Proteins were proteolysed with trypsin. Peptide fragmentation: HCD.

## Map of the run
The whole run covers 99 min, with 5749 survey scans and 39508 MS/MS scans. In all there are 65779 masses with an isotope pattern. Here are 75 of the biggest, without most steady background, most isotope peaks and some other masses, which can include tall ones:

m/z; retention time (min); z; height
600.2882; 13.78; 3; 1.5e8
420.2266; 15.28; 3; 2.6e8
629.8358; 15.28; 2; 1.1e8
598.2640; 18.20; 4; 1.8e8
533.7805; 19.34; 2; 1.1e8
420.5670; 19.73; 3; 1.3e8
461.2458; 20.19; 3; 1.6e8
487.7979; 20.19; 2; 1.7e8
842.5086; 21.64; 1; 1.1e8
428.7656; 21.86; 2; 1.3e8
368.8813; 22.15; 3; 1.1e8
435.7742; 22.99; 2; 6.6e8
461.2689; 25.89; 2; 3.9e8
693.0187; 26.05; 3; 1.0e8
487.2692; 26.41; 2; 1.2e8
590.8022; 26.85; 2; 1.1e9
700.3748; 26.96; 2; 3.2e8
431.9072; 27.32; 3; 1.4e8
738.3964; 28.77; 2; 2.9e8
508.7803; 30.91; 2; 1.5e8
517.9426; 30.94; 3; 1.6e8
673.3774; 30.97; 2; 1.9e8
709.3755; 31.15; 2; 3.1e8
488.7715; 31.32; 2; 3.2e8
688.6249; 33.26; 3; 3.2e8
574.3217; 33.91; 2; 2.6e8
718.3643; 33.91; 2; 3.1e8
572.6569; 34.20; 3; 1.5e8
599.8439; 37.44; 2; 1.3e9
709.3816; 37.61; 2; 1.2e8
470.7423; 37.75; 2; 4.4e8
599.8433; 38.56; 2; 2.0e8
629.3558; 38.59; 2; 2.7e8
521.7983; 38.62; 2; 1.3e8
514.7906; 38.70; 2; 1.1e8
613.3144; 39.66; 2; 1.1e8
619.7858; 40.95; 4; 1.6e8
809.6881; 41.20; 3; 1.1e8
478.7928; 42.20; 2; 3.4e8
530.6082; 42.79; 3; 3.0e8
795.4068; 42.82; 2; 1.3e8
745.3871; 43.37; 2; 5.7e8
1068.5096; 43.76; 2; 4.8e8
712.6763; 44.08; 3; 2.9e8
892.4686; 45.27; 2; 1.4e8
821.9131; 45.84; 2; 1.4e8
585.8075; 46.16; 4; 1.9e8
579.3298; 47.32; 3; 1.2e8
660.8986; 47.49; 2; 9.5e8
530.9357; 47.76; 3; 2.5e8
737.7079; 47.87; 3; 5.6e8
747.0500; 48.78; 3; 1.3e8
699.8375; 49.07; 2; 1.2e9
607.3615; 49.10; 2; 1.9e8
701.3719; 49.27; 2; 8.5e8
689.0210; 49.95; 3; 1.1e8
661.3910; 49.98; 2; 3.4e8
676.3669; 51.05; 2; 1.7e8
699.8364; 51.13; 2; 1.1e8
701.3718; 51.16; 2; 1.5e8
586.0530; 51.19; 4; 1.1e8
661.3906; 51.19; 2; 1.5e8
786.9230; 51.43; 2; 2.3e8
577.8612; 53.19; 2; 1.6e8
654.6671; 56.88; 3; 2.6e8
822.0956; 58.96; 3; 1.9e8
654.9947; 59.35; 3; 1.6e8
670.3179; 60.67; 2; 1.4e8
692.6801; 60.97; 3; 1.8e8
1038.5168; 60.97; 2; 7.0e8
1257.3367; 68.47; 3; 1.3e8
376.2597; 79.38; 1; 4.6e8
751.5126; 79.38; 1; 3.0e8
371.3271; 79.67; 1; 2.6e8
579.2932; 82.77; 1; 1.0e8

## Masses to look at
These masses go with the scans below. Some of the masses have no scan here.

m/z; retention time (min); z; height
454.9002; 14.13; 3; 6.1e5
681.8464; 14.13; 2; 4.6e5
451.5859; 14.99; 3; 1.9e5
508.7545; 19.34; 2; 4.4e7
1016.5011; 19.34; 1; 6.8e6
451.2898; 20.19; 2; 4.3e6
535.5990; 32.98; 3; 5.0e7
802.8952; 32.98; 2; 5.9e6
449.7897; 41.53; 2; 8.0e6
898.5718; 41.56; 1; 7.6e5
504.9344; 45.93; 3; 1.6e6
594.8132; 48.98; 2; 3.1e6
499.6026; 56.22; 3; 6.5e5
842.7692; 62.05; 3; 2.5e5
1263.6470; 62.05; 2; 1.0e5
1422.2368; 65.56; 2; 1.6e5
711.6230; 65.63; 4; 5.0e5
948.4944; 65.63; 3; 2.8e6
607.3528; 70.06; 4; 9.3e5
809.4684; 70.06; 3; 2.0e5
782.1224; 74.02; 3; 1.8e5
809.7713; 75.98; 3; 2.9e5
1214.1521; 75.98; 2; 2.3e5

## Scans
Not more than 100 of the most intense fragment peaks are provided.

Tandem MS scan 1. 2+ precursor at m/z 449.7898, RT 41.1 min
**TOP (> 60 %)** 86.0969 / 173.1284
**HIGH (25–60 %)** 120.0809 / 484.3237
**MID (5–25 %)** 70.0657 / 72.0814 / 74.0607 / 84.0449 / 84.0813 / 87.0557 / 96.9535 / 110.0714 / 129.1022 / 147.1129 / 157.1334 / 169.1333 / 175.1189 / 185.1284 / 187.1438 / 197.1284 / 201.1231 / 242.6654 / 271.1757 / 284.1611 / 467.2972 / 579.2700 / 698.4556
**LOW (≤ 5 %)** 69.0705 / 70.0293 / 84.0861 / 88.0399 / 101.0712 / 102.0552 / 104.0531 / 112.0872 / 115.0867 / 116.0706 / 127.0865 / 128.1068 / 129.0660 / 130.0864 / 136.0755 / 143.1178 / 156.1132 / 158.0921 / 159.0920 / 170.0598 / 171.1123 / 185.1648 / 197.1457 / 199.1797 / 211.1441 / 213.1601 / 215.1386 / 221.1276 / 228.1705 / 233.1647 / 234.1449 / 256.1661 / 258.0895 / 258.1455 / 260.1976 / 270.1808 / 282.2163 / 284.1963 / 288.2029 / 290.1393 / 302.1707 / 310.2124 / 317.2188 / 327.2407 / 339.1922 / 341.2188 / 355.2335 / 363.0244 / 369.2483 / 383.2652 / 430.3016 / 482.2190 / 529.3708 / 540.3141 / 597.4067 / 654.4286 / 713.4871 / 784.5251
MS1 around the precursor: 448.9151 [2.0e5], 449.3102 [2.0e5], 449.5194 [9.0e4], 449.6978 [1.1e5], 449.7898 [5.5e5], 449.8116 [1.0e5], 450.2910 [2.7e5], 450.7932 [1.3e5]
Annotation: 175.1189 y1 +R, 288.2029 y2 +L, 484.3237 y4 +PV, 242.6654 y4 2+, 597.4067 y5 +L, 215.1386 b2 +TI, 302.1707 b3 +S, 158.0921 y1-NH3, 271.1757 y2-NH3, 467.2972 y4-NH3, 197.1284 b2-H2O, 284.1611 b3-H2O, 74.0607 a1, 187.1438 a2, 173.1284 IS-CO internal, 185.1648 VL-CO internal, 201.1231 IS internal, 211.1441 LP internal, 213.1601 VL internal, 310.2124 LPV internal, 70.0657 Imm-P, 72.0814 Imm-V, 86.0969 Imm-L/I, 112.0872 Imm-R-NH3
Best candidate: TISLPVLR (fairly high)

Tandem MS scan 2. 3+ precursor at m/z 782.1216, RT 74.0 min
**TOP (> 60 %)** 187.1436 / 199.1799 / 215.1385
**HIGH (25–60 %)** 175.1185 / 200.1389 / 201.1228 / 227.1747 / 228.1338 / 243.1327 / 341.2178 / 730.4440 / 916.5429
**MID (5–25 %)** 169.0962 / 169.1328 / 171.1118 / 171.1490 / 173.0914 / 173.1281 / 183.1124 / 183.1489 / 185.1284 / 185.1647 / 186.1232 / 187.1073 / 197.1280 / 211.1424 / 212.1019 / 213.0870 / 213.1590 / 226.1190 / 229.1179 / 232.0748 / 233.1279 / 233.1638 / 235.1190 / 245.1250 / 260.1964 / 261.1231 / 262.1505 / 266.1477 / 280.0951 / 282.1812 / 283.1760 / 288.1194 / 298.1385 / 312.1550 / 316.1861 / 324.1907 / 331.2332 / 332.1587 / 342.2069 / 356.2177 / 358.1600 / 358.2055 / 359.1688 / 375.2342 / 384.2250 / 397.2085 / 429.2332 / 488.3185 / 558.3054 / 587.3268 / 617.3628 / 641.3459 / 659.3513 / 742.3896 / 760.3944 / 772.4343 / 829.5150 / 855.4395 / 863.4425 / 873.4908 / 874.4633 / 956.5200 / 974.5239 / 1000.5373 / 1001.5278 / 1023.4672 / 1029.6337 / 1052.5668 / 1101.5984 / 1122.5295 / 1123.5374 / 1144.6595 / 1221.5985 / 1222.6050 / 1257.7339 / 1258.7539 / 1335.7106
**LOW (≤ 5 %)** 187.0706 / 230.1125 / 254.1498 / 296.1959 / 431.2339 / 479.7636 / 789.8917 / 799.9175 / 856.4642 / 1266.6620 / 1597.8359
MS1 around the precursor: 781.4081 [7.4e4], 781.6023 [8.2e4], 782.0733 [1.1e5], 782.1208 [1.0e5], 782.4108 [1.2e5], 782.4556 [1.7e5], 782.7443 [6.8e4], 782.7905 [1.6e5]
Annotation: 175.1185 y1 +R, 262.1505 y2 +S, 375.2342 y3 +L, 488.3185 y4 +I, 617.3628 y5 +E, 730.4440 y6 +I, 829.5150 y7 +V, 916.5429 y8 +S, 1029.6337 y9 +L, 1144.6595 y10 +D, 1257.7339 y11 +I, 215.1385 b2 +TI, 316.1861 b3 +T, 873.4908 b7, 974.5239 b8 +T, 245.1250 y2-NH3, 358.2055 y3-NH3, 197.1280 b2-H2O, 856.4642 b7-NH3, 956.5200 b8-H2O, 187.1436 a2, 356.2177 IEI internal, 384.2250 TPK(+57.02) internal, 429.2332 IDLS internal, 558.3054 PK(+57.02)FQ internal, 659.3513 PK(+57.02)FQT internal, 772.4343 PK(+57.02)FQTL internal
Best candidate: TITPK(+57.02)FQTLIDLSVIEILSR (medium)

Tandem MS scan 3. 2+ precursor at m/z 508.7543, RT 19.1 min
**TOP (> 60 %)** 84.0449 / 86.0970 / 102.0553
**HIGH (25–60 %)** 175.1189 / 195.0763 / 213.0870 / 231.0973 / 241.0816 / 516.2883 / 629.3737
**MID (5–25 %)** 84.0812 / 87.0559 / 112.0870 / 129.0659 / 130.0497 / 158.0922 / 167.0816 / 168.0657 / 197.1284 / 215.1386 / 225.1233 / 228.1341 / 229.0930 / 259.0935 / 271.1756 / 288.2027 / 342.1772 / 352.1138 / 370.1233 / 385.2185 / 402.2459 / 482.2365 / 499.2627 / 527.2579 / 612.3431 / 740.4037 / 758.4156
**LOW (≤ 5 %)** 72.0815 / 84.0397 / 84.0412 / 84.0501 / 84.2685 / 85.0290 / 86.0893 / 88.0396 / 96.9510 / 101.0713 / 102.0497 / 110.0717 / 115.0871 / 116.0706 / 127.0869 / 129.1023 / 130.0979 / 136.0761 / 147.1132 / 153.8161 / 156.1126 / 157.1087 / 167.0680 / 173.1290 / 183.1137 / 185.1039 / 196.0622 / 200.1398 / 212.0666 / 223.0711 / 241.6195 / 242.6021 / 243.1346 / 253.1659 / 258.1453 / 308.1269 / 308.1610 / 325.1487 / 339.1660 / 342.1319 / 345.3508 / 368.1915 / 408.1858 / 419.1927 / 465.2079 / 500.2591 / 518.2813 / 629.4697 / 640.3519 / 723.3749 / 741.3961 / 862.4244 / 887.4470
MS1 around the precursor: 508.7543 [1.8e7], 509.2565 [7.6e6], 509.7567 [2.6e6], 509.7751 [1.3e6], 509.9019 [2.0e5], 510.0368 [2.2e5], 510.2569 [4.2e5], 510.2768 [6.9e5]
Annotation: 175.1189 y1 +R, 288.2027 y2 +L, 402.2459 y3 +N, 516.2883 y4 +N, 629.3737 y5 +L, 758.4156 y6 +E, 259.0935 b2 +EE, 157.1087 y1-H2O, 158.0922 y1-NH3, 271.1756 y2-NH3, 385.2185 y3-NH3, 499.2627 y4-NH3, 612.3431 y5-NH3, 740.4037 y6-H2O, 741.3961 y6-NH3, 241.0816 b2-H2O, 370.1233 b3-H2O, 102.0553 a1, 231.0973 a2, 200.1398 LN-CO internal, 215.1386 EL-CO internal, 225.1233 EL-H2O internal, 228.1341 LN internal, 229.0930 NN internal, 243.1346 EL internal, 342.1772 LNN internal, 84.0449 Imm-E-H2O, 86.0970 Imm-L/I, 87.0559 Imm-N, 112.0870 Imm-R-NH3
Best candidate: EEELNNLR (high)

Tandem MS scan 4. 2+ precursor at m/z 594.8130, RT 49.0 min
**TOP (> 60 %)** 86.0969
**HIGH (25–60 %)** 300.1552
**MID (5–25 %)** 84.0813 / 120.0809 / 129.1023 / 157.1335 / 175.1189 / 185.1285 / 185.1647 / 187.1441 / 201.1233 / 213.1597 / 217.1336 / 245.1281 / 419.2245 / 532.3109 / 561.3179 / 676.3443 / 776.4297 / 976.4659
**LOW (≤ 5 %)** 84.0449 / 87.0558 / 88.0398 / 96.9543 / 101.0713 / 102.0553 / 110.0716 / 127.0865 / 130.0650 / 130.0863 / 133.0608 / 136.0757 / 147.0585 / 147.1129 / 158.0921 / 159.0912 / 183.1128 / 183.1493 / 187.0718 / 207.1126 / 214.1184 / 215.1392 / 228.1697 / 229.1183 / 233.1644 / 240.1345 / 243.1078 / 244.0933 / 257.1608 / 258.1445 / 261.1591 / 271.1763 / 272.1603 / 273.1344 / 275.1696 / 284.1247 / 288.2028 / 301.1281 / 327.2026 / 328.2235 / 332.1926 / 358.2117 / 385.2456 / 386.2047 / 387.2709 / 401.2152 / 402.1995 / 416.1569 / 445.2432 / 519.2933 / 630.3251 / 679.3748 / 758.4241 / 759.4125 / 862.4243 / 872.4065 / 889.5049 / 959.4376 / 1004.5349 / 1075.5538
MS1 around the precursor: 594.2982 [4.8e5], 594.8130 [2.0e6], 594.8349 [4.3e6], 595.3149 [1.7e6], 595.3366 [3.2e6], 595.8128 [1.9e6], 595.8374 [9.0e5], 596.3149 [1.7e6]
Annotation: 175.1189 y1 +R, 288.2028 y2 +L, 561.3179 y4 +C(+57.02)I, 676.3443 y5 +D, 862.4243 y6 +W, 976.4659 y7 +N, 213.1597 b2 +LV, 327.2026 b3 +N, 158.0921 y1-NH3, 271.1763 y2-NH3, 959.4376 y7-NH3, 185.1647 a2, 214.1184 VN internal, 273.1344 NW-CO internal, 301.1281 NW internal, 416.1569 NWD internal, 86.0969 Imm-L/I, 87.0558 Imm-N, 88.0398 Imm-D, 159.0912 Imm-W
Best candidate: LVNWDC(+57.02)ILR (high)
Another precursor seems to contribute: IADIPFLSGQK [z=2] - 147.1129 y1, 185.1285 b2, 275.1696 y2, 300.1552 b3, 332.1926 y3, 419.2245 y4, 532.3109 y5, 679.3748 y6, 776.4297 y7, 1004.5349 y9

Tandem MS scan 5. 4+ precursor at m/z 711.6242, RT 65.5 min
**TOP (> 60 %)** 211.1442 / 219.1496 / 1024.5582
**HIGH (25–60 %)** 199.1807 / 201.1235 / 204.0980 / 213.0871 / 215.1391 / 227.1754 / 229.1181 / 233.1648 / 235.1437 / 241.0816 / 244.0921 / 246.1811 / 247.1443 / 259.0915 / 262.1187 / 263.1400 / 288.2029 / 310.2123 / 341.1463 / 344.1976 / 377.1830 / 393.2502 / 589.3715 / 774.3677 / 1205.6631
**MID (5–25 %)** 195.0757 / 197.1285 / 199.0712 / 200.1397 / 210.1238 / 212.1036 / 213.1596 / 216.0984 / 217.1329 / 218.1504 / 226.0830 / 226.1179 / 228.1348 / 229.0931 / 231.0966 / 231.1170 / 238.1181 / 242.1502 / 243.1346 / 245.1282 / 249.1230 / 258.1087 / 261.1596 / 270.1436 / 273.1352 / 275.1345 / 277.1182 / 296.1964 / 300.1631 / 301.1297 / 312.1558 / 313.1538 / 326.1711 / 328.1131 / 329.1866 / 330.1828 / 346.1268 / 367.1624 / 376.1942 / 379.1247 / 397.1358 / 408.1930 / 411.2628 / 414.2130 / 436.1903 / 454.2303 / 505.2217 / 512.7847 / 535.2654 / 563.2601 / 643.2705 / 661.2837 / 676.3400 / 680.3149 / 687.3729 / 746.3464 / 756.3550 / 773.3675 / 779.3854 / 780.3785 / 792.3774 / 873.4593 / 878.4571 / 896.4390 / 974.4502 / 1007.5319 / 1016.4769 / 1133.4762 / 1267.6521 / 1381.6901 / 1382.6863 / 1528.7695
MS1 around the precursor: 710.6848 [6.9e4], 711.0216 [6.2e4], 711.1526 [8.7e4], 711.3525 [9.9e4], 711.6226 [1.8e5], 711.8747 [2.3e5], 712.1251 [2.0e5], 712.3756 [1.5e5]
Annotation: 246.1811 y2 +VK, 589.3715 y5 +PFV, 1024.5582 y9, 512.7847 y9 2+, 1267.6521 y11 +NE, 1381.6901 y12 +N, 1528.7695 y13 +F, 247.1443 b2 +FV, 792.3774 b7, 1007.5319 y9-NH3, 661.2837 b6-H2O, 774.3677 b7-H2O, 219.1496 a2, 310.2123 PLV internal, 328.1131 EES-H2O internal, 341.1463 NEP internal, 344.1976 PFV internal, 346.1268 EES internal, 411.2628 SIPL internal, 680.3149 PSNHPF internal, 1382.6863 y12 M+1
Best candidate: FVEESSIPLVTIFNNEPSNHPFVVK (fairly high)

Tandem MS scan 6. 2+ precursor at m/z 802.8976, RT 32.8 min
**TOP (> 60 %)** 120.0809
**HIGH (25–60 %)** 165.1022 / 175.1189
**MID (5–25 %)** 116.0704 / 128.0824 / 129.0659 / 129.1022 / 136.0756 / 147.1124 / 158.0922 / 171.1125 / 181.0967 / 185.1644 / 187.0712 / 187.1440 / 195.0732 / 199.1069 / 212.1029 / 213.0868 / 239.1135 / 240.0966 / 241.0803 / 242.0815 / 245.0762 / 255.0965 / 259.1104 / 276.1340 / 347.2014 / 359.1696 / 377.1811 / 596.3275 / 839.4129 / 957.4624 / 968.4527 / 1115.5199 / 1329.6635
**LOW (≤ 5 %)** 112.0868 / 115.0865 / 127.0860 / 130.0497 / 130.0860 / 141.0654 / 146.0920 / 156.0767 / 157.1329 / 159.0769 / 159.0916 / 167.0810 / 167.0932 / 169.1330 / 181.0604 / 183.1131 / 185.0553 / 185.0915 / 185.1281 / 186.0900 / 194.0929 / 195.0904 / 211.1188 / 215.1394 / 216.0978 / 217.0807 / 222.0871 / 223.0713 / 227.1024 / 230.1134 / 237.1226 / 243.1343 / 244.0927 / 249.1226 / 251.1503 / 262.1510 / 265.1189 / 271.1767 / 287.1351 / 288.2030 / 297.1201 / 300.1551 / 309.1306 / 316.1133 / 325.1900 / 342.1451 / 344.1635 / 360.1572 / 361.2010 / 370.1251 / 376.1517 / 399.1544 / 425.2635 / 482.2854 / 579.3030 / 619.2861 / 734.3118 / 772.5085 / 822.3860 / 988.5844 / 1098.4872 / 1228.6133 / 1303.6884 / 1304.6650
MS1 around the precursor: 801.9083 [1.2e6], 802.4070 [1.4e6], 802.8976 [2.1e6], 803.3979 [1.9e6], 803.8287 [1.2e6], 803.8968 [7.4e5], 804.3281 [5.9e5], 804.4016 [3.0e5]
Annotation: 175.1189 y1 +R, 288.2030 y2 +I, 425.2635 y3 +H, 482.2854 y4 +G, 596.3275 y5 +N, 839.4129 y7 +NE, 968.4527 y8 +E, 1115.5199 y9 +F, 1228.6133 y10 +L, 1329.6635 y11 +T, 276.1340 b2 +FQ, 377.1811 b3 +T, 158.0922 y1-NH3, 271.1767 y2-NH3, 579.3030 y5-NH3, 822.3860 y7-NH3, 1098.4872 y9-NH3, 259.1104 b2-NH3, 359.1696 b3-H2O, 360.1572 b3-NH3, 309.1306 NGH internal, 112.0868 Imm-R-NH3, 120.0809 Imm-F
Best candidate: FQTLFENENGHIR (high)

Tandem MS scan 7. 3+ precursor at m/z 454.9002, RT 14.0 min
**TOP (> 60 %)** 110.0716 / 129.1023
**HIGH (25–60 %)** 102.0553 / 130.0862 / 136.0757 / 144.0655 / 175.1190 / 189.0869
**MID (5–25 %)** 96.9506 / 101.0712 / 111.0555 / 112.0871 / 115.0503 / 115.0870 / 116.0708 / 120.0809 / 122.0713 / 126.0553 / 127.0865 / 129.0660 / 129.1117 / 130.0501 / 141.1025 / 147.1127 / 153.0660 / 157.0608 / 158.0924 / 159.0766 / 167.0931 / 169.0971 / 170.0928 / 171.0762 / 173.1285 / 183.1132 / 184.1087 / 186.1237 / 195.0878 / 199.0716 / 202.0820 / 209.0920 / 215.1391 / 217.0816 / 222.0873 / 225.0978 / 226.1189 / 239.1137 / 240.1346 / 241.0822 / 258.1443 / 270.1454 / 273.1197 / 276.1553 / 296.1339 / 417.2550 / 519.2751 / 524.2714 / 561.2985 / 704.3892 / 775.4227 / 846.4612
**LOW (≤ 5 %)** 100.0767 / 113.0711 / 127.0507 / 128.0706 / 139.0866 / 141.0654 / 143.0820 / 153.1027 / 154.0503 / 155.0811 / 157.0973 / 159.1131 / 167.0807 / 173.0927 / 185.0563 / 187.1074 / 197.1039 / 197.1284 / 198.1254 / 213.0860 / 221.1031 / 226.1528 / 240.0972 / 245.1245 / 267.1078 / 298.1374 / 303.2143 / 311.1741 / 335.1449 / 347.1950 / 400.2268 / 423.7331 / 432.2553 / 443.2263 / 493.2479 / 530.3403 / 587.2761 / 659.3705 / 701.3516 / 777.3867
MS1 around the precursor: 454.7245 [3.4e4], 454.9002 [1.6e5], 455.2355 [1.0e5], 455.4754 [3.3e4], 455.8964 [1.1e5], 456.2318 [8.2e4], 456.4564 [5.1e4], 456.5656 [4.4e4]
Annotation: 147.1127 y1 +K, 276.1553 y2 +E, 347.1950 y3 +A, 519.2751 y5 +TA, 704.3892 y6 +K(+57.02), 775.4227 y7 +A, 846.4612 y8 +A, 423.7331 y8 2+, 524.2714 y10 2+ +SN, 217.0816 b2 +DT, 129.1023 y1-H2O, 130.0862 y1-NH3, 258.1443 y2-H2O, 400.2268 y4-H2O, 199.0716 b2-H2O, 298.1374 b3-H2O, 189.0869 a2, 102.0553 Imm-E
Best candidate: DTVSNAAK(+57.02)TAAEK (fairly high)

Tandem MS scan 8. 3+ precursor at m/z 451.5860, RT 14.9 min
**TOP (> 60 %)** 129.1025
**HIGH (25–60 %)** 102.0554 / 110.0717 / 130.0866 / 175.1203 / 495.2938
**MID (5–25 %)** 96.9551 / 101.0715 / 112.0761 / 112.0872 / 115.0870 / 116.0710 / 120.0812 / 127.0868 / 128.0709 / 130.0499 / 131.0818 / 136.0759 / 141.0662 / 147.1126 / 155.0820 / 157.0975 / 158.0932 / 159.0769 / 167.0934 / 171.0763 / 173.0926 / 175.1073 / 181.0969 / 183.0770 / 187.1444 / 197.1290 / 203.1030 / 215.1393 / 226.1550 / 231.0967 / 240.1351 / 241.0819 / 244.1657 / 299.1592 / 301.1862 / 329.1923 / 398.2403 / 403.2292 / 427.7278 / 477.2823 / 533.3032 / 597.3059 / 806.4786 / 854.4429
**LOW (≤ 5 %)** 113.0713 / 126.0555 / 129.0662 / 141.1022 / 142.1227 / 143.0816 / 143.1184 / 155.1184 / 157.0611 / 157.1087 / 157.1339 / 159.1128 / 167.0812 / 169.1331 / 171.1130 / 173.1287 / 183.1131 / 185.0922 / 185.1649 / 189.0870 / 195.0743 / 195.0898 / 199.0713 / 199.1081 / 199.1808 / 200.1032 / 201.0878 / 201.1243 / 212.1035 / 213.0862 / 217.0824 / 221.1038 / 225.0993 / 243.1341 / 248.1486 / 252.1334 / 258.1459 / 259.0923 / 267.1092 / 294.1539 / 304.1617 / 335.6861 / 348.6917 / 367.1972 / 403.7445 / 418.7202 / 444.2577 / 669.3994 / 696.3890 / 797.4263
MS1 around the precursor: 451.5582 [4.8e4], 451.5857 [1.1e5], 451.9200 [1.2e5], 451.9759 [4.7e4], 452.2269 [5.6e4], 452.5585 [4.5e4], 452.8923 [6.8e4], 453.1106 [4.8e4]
Annotation: 147.1126 y1 +K, 244.1657 y2 +P, 301.1862 y3 +G, 398.2403 y4 +P, 495.2938 y5 +P, 248.1486 y5 2+, 806.4786 y8 +PTL, 403.7445 y8 2+, 203.1030 b2 +TT, 129.1025 y1-H2O, 130.0866 y1-NH3, 226.1550 y2-H2O, 185.0922 b2-H2O, 175.1073 a2, 102.0554 Imm-E
Best candidate: TTSEKPTLPPGPK (high)

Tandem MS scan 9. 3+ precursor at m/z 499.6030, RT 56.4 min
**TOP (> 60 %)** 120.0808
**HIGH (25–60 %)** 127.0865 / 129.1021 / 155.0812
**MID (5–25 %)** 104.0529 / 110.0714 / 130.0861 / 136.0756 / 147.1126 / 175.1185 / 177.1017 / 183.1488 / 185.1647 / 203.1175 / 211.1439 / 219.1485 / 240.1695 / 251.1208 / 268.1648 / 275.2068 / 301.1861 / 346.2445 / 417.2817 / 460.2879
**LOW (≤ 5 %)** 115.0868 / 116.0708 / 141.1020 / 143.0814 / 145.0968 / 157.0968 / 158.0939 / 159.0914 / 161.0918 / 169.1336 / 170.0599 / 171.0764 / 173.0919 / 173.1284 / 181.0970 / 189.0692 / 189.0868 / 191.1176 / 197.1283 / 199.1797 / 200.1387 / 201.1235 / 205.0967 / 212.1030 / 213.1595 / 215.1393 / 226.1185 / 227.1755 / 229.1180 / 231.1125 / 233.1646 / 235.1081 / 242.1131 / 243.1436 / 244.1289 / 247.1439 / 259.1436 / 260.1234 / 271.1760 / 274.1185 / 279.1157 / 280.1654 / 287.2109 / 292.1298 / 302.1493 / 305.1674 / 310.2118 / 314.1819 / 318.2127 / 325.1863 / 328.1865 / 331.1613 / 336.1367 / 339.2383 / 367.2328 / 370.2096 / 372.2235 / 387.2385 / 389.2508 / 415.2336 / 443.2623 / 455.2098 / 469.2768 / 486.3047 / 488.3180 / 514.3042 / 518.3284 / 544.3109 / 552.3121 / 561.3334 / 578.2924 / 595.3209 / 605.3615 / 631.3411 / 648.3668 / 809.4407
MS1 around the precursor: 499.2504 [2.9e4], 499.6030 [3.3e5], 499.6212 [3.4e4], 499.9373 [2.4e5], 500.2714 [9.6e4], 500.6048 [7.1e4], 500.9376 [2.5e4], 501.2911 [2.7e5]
Annotation: 147.1126 y1 +K, 318.2127 y2 +K(+43.01), 389.2508 y3 +A, 460.2879 y4 +A, 561.3334 y5 +T, 648.3668 y6 +S, 155.0812 b2 +GP, 268.1648 b3 +L, 367.2328 b4 +V, 514.3042 b5 +F, 129.1021 y1-H2O, 130.0861 y1-NH3, 301.1861 y2-NH3, 372.2235 y3-NH3, 443.2623 y4-NH3, 544.3109 y5-NH3, 631.3411 y6-NH3, 127.0865 a2, 240.1695 a3, 339.2383 a4, 486.3047 a5, 115.0868 AA-CO internal, 143.0814 AA internal, 145.0968 TA-CO internal, 161.0918 ST-CO internal, 171.0764 ST-H2O internal, 173.0919 TA internal, 177.1017 GF-CO internal, 183.1488 PL-CO internal, 185.1647 LV-CO internal, 189.0692 MG internal, 189.0868 ST internal, 205.0967 GF internal, 211.1439 PL internal, 213.1595 LV internal, 219.1485 VF-CO internal, 226.1185 TAA-H2O internal, 235.1081 FS internal, 242.1131 STA-H2O internal, 243.1436 AK(+43.01) internal, 244.1289 TAA internal, 247.1439 VF internal, 251.1208 FM-CO internal, 260.1234 STA internal, 274.1185 GFS-H2O internal, 279.1157 FM internal, 292.1298 GFS internal, 310.2118 PLV internal, 314.1819 AAK(+43.01) internal, 331.1613 STAA internal, 336.1367 FMG internal, 104.0529 Imm-M, 120.0808 Imm-F
Best candidate: GPLVFMGFSTAAK(+43.01)K (fairly high)

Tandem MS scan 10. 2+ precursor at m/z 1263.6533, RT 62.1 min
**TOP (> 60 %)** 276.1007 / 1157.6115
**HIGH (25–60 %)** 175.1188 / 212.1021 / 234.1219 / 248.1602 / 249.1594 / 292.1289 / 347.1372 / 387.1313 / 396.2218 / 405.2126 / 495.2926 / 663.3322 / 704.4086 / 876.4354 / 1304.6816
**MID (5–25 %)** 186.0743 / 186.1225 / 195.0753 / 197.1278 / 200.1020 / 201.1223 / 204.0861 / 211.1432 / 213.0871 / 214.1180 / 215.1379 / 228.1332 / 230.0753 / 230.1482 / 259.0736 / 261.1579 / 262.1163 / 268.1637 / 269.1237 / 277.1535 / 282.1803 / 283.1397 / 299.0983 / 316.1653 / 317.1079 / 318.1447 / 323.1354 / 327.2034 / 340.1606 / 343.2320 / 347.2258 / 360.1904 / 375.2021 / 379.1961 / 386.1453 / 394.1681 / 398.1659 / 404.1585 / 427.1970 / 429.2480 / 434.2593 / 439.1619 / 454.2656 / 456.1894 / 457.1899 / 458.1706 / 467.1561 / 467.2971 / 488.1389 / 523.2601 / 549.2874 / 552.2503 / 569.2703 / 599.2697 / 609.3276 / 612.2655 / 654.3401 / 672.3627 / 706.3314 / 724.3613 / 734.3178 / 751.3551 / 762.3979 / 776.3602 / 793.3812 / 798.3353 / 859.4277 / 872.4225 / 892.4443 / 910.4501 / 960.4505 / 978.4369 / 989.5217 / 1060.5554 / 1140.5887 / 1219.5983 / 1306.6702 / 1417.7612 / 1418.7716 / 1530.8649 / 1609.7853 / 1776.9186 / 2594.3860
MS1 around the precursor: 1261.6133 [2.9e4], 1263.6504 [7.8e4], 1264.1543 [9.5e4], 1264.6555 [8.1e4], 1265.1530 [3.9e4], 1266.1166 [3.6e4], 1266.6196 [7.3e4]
Annotation: 248.1602 y2 +TK, 347.2258 y3 +V, 434.2593 y4 +S, 549.2874 y5 +D, 663.3322 y6 +N, 762.3979 y7 +V, 876.4354 y8 +N, 989.5217 y9 +I, 1060.5554 y10 +A, 1157.6115 y11 +P, 1304.6816 y12 +F, 1417.7612 y13 +L, 1530.8649 y14 +L, 277.1535 b2 +LY, 405.2126 b3 +Q, 552.2503 b4 +M(+15.99), 230.1482 y2-H2O, 1140.5887 y11-NH3, 734.3178 b6-NH3, 978.4369 b9-H2O, 249.1594 a2, 282.1803 PAI internal, 299.0983 NDS-H2O internal, 316.1653 FPA internal, 317.1079 NDS internal, 327.2034 INV internal, 347.1372 M(+15.99)QA internal, 396.2218 PAIN internal, 404.1585 QM(+15.99)Q internal, 429.2480 LFPA internal, 439.1619 YQM(+15.99) internal, 495.2926 PAINV internal, 1418.7716 y13 M+1
Best candidate: LYQM(+15.99)QASGTLLFPAINVNDSVTK (high)

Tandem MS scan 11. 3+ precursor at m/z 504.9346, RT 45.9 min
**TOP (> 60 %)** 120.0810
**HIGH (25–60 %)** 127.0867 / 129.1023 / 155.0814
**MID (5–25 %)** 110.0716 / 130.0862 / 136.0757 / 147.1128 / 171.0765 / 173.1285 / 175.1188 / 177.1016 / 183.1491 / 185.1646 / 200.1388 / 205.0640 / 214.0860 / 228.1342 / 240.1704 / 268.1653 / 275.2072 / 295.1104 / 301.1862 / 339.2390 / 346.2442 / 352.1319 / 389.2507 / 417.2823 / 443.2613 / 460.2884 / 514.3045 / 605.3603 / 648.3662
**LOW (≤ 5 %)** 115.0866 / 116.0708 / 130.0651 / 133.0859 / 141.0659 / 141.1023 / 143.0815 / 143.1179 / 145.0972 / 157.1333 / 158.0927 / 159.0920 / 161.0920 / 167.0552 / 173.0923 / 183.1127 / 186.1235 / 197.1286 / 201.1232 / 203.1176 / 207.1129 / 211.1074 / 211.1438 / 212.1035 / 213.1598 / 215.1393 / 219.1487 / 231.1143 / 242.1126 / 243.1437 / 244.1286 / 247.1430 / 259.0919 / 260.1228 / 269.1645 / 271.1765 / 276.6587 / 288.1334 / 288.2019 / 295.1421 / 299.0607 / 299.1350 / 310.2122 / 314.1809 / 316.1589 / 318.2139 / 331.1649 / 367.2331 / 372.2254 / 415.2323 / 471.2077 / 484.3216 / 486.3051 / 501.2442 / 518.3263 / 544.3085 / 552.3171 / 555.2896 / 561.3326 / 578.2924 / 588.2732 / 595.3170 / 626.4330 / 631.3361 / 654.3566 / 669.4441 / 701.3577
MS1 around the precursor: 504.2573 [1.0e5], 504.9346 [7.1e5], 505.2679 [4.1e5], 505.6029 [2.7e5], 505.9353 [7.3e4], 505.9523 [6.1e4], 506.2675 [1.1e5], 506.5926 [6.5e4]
Relative to scan 9, the neutral mass is about 15.99 Da heavier. The peaks in common include that scan's b4, b5, y1, y2, y3, y4, y5 and y6.
Annotation: 147.1128 y1 +K, 318.2139 y2 +K(+43.01), 389.2507 y3 +A, 460.2884 y4 +A, 561.3326 y5 +T, 648.3662 y6 +S, 155.0814 b2 +GP, 268.1653 b3 +L, 367.2331 b4 +V, 514.3045 b5 +F, 129.1023 y1-H2O, 130.0862 y1-NH3, 301.1862 y2-NH3, 372.2254 y3-NH3, 443.2613 y4-NH3, 544.3085 y5-NH3, 631.3361 y6-NH3, 654.3566 b7-CH4SO, 127.0867 a2, 240.1704 a3, 339.2390 a4, 486.3051 a5, 115.0866 AA-CO internal, 143.0815 AA internal, 145.0972 TA-CO internal, 173.0923 TA internal, 183.1491 PL-CO internal, 185.1646 LV-CO internal, 205.0640 M(+15.99)G internal, 211.1438 PL internal, 213.1598 LV internal, 219.1487 VF-CO internal, 242.1126 STA-H2O internal, 243.1437 AK(+43.01) internal, 244.1286 TAA internal, 247.1430 VF internal, 260.1228 STA internal, 295.1104 FM(+15.99) internal, 310.2122 PLV internal, 314.1809 AAK(+43.01) internal, 352.1319 FM(+15.99)G internal, 415.2323 TAAK(+43.01) internal, 120.0810 Imm-F
Best candidate: GPLVFM(+15.99)GFSTAAK(+43.01)K (fairly high)

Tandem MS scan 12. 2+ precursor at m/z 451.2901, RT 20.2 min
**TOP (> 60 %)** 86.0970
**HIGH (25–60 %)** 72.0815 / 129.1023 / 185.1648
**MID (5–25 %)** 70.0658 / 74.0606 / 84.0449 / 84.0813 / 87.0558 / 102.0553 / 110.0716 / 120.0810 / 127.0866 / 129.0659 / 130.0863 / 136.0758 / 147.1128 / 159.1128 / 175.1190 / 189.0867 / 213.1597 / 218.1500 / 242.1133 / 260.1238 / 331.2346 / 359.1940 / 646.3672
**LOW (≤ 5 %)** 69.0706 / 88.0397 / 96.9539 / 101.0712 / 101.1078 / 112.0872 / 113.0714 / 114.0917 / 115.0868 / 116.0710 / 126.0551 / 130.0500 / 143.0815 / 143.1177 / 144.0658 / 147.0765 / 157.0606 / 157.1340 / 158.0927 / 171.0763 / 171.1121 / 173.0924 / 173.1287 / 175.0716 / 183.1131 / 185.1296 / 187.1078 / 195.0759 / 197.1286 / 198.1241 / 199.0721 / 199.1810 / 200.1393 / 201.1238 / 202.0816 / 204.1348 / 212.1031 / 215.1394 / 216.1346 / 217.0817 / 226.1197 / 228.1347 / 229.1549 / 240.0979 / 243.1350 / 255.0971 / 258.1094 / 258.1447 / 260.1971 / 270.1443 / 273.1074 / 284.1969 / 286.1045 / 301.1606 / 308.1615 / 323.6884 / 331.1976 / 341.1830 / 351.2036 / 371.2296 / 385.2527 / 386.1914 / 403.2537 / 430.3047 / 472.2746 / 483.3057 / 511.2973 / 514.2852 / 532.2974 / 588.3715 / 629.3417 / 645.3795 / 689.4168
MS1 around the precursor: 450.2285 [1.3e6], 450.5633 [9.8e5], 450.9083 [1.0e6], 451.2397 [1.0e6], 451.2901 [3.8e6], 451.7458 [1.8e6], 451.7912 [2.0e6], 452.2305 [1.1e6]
Annotation: 147.1128 y1 +K, 218.1500 y2 +A, 331.2346 y3 +I, 430.3047 y4 +V, 588.3715 y6 +SA, 689.4168 y7 +T, 213.1597 b2 +LV, 472.2746 b5 +TSA, 129.1023 y1-H2O, 130.0863 y1-NH3, 200.1393 y2-H2O, 201.1238 y2-NH3, 185.1648 a2, 242.1133 TSA-H2O internal, 258.1447 SAV internal, 260.1238 TSA internal, 284.1969 AVI internal, 359.1940 VTSA internal, 371.2296 SAVI internal, 72.0815 Imm-V, 74.0606 Imm-T, 84.0813 Imm-K-NH3, 86.0970 Imm-L/I, 101.1078 Imm-K
Best candidate: LVTSAVIAK (high)

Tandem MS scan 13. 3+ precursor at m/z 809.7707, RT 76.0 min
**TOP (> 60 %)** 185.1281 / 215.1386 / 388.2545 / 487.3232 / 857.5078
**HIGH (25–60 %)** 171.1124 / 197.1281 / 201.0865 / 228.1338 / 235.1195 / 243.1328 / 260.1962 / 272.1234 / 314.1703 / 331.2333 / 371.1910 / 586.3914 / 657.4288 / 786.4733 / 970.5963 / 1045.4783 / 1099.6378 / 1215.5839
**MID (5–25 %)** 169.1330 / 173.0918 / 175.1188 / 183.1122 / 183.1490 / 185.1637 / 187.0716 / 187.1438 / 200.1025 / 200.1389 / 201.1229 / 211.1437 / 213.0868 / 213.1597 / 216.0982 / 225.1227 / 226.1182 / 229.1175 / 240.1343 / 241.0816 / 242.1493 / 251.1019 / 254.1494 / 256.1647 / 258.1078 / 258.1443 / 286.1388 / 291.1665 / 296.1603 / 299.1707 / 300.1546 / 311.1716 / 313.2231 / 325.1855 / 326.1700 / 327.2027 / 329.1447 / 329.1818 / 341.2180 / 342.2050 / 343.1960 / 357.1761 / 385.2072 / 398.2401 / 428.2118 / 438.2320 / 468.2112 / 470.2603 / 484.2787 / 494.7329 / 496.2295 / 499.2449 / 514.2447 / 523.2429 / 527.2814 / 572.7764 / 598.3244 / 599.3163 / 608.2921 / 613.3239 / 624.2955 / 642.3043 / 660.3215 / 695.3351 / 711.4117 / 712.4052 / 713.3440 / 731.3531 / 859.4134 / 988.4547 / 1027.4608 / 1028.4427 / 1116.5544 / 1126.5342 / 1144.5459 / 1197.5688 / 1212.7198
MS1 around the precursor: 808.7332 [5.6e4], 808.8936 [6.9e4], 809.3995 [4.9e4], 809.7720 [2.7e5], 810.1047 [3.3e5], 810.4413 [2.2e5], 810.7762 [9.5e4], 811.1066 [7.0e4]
Annotation: 260.1962 y2 +LK, 331.2333 y3 +A, 388.2545 y4 +G, 487.3232 y5 +V, 586.3914 y6 +V, 657.4288 y7 +A, 786.4733 y8 +E, 857.5078 y9 +A, 970.5963 y10 +I, 1099.6378 y11 +E, 1212.7198 y12 +I, 171.1124 b2 +LG, 242.1493 b3 +A, 329.1818 b4 +S, 660.3215 b7 +TTE, 731.3531 b8 +A, 859.4134 b9 +Q, 988.4547 b10 +E, 1045.4783 b11 +G, 1144.5459 b12 +V, 1215.5839 b13 +A, 313.2231 y3-H2O, 311.1716 b4-H2O, 642.3043 b7-H2O, 713.3440 b8-H2O, 1027.4608 b11-H2O, 1028.4427 b11-NH3, 1126.5342 b12-H2O, 1197.5688 b13-H2O, 1116.5544 a12, 173.0918 EA-CO internal, 185.1281 AI internal, 187.0716 EG internal, 200.1025 AQ internal, 201.0865 EA internal, 215.1386 IE-CO internal, 216.0982 GAS internal, 225.1227 IE-H2O internal, 228.1338 GVA internal, 243.1328 IE internal, 256.1647 VVG internal, 258.1078 QE internal, 272.1234 AEA internal, 286.1388 EGV internal, 296.1603 AIE-H2O internal, 300.1546 EAV internal, 314.1703 AIE internal, 327.2027 AVVG internal, 329.1447 EAQ internal, 341.2180 GVAI internal, 357.1761 EGVA internal, 371.1910 AEAV internal, 385.2072 IAEA internal
Best candidate: LGASTTEAQEGVAIEIAEAVVGALK (high)

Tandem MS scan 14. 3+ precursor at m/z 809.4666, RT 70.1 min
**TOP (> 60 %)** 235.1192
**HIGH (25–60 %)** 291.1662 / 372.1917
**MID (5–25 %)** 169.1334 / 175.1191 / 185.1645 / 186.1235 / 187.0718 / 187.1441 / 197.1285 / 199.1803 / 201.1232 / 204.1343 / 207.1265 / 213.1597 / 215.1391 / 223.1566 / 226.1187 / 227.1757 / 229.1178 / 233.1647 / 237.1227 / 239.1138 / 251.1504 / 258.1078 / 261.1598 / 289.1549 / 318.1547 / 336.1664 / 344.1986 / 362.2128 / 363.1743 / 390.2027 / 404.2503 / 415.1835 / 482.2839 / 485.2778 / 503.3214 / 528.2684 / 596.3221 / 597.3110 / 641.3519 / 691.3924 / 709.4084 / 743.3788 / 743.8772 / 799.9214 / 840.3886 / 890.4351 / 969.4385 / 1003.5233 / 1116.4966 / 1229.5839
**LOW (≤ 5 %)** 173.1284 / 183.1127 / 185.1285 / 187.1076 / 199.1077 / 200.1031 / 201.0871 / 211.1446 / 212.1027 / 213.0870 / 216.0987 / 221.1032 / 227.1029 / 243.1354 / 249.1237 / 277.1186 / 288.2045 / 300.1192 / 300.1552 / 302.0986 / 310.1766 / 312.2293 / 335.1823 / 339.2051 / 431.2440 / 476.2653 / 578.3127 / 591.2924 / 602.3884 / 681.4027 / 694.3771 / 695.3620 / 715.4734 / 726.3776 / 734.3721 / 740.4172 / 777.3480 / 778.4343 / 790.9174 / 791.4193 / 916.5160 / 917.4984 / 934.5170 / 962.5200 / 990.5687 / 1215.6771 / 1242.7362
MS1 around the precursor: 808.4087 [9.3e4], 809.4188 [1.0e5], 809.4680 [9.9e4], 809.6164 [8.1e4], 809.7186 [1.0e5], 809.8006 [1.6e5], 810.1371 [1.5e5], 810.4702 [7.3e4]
Annotation: 204.1343 y2 +GK, 291.1662 y3 +S, 404.2503 y4 +L, 503.3214 y5 +V, 602.3884 y6 +V, 715.4734 y7 +L, 1242.7362 y12, 235.1192 b2 +PH, 336.1664 b3 +T, 596.3221 b5 +IF, 709.4084 b6 +L, 934.5170 b8 +PQ, 743.3788 b13 2+, 799.9214 b14 2+ +L, 186.1235 y2-H2O, 187.1076 y2-NH3, 318.1547 b3-H2O, 431.2440 b4-H2O, 578.3127 b5-H2O, 691.3924 b6-H2O, 916.5160 b8-H2O, 917.4984 b8-NH3, 734.3721 b13-H2O 2+, 790.9174 b14-H2O 2+, 791.4193 b14-NH3 2+, 207.1265 a2, 300.1552 IDA internal, 302.0986 DAD internal, 312.2293 LVV internal, 339.2051 LPQ internal, 415.1835 IDAD internal, 476.2653 LPQH internal, 591.2924 PQHID internal, 743.8772 b13 2+ M+1
Best candidate: PHTIFLPQHIDADLILVVLSGK (high)

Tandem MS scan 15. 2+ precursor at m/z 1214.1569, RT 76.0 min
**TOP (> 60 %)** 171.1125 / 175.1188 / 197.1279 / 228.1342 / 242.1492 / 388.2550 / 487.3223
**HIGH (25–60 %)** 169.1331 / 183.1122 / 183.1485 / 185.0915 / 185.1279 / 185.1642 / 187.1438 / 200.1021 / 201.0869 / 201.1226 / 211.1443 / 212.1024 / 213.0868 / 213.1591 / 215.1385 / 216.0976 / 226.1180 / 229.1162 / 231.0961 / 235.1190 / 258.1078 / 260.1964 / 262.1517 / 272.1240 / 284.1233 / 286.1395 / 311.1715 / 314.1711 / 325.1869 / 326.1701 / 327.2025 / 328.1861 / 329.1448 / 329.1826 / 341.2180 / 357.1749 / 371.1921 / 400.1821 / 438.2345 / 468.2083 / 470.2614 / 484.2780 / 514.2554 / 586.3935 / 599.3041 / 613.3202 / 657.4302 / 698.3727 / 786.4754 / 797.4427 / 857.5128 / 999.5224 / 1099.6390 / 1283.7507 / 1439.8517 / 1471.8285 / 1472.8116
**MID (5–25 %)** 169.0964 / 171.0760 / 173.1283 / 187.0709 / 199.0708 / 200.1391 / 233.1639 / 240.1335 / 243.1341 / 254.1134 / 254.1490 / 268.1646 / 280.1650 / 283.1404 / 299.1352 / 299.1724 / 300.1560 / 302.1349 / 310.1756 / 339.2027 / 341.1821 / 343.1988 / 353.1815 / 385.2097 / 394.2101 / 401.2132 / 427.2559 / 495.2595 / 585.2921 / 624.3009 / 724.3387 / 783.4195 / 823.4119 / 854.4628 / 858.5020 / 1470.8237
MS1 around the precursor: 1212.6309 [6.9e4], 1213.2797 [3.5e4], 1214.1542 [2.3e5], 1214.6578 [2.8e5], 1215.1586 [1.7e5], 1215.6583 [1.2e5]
The same neutral mass as scan 13, at another charge and at about the same time. Shared peaks include scan 13's y2, y4, y5, y6, y7, y8, y9 and y11.
Annotation: 260.1964 y2 +LK, 388.2550 y4 +GA, 487.3223 y5 +V, 586.3935 y6 +V, 657.4302 y7 +A, 786.4754 y8 +E, 857.5128 y9 +A, 1099.6390 y11 +EI, 1283.7507 y13 +AI, 1439.8517 y15 +GV, 999.5224 y20 2+, 171.1125 b2 +LG, 242.1492 b3 +A, 329.1826 b4 +S, 311.1715 b4-H2O, 216.0976 GAS internal, 228.1342 GVA internal, 254.1134 AEA-H2O internal, 272.1240 AEA internal, 284.1233 TEA-H2O internal, 286.1395 EGV internal, 300.1560 EAV internal, 302.1349 TEA internal, 314.1711 AIE internal, 327.2025 AVVG internal, 329.1448 EAQ internal, 341.2180 GVAI internal, 357.1749 EGVA internal, 371.1921 AEAV internal, 385.2097 IAEA internal, 427.2559 AIEI internal
Best candidate: LGASTTEAQEGVAIEIAEAVVGALK (high)

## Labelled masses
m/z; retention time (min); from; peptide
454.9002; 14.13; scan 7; DTVSNAAK(+57.02)TAAEK
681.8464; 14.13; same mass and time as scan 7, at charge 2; DTVSNAAK(+57.02)TAAEK
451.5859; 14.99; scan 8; TTSEKPTLPPGPK
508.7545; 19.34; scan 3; EEELNNLR
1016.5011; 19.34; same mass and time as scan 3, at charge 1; EEELNNLR
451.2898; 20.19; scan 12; LVTSAVIAK
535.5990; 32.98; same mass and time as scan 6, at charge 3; FQTLFENENGHIR
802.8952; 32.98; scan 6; FQTLFENENGHIR
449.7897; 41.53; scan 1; TISLPVLR
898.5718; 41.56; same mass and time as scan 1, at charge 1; TISLPVLR
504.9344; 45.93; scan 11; GPLVFM(+15.99)GFSTAAK(+43.01)K
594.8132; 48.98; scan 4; LVNWDC(+57.02)ILR
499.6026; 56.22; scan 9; GPLVFMGFSTAAK(+43.01)K
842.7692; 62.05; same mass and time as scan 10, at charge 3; LYQM(+15.99)QASGTLLFPAINVNDSVTK
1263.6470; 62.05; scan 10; LYQM(+15.99)QASGTLLFPAINVNDSVTK
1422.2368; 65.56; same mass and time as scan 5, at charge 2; FVEESSIPLVTIFNNEPSNHPFVVK
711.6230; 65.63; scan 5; FVEESSIPLVTIFNNEPSNHPFVVK
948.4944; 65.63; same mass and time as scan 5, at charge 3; FVEESSIPLVTIFNNEPSNHPFVVK
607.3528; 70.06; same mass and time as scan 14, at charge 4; PHTIFLPQHIDADLILVVLSGK
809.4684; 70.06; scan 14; PHTIFLPQHIDADLILVVLSGK
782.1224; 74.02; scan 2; TITPK(+57.02)FQTLIDLSVIEILSR (uncertain)
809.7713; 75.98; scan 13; LGASTTEAQEGVAIEIAEAVVGALK
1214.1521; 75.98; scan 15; LGASTTEAQEGVAIEIAEAVVGALK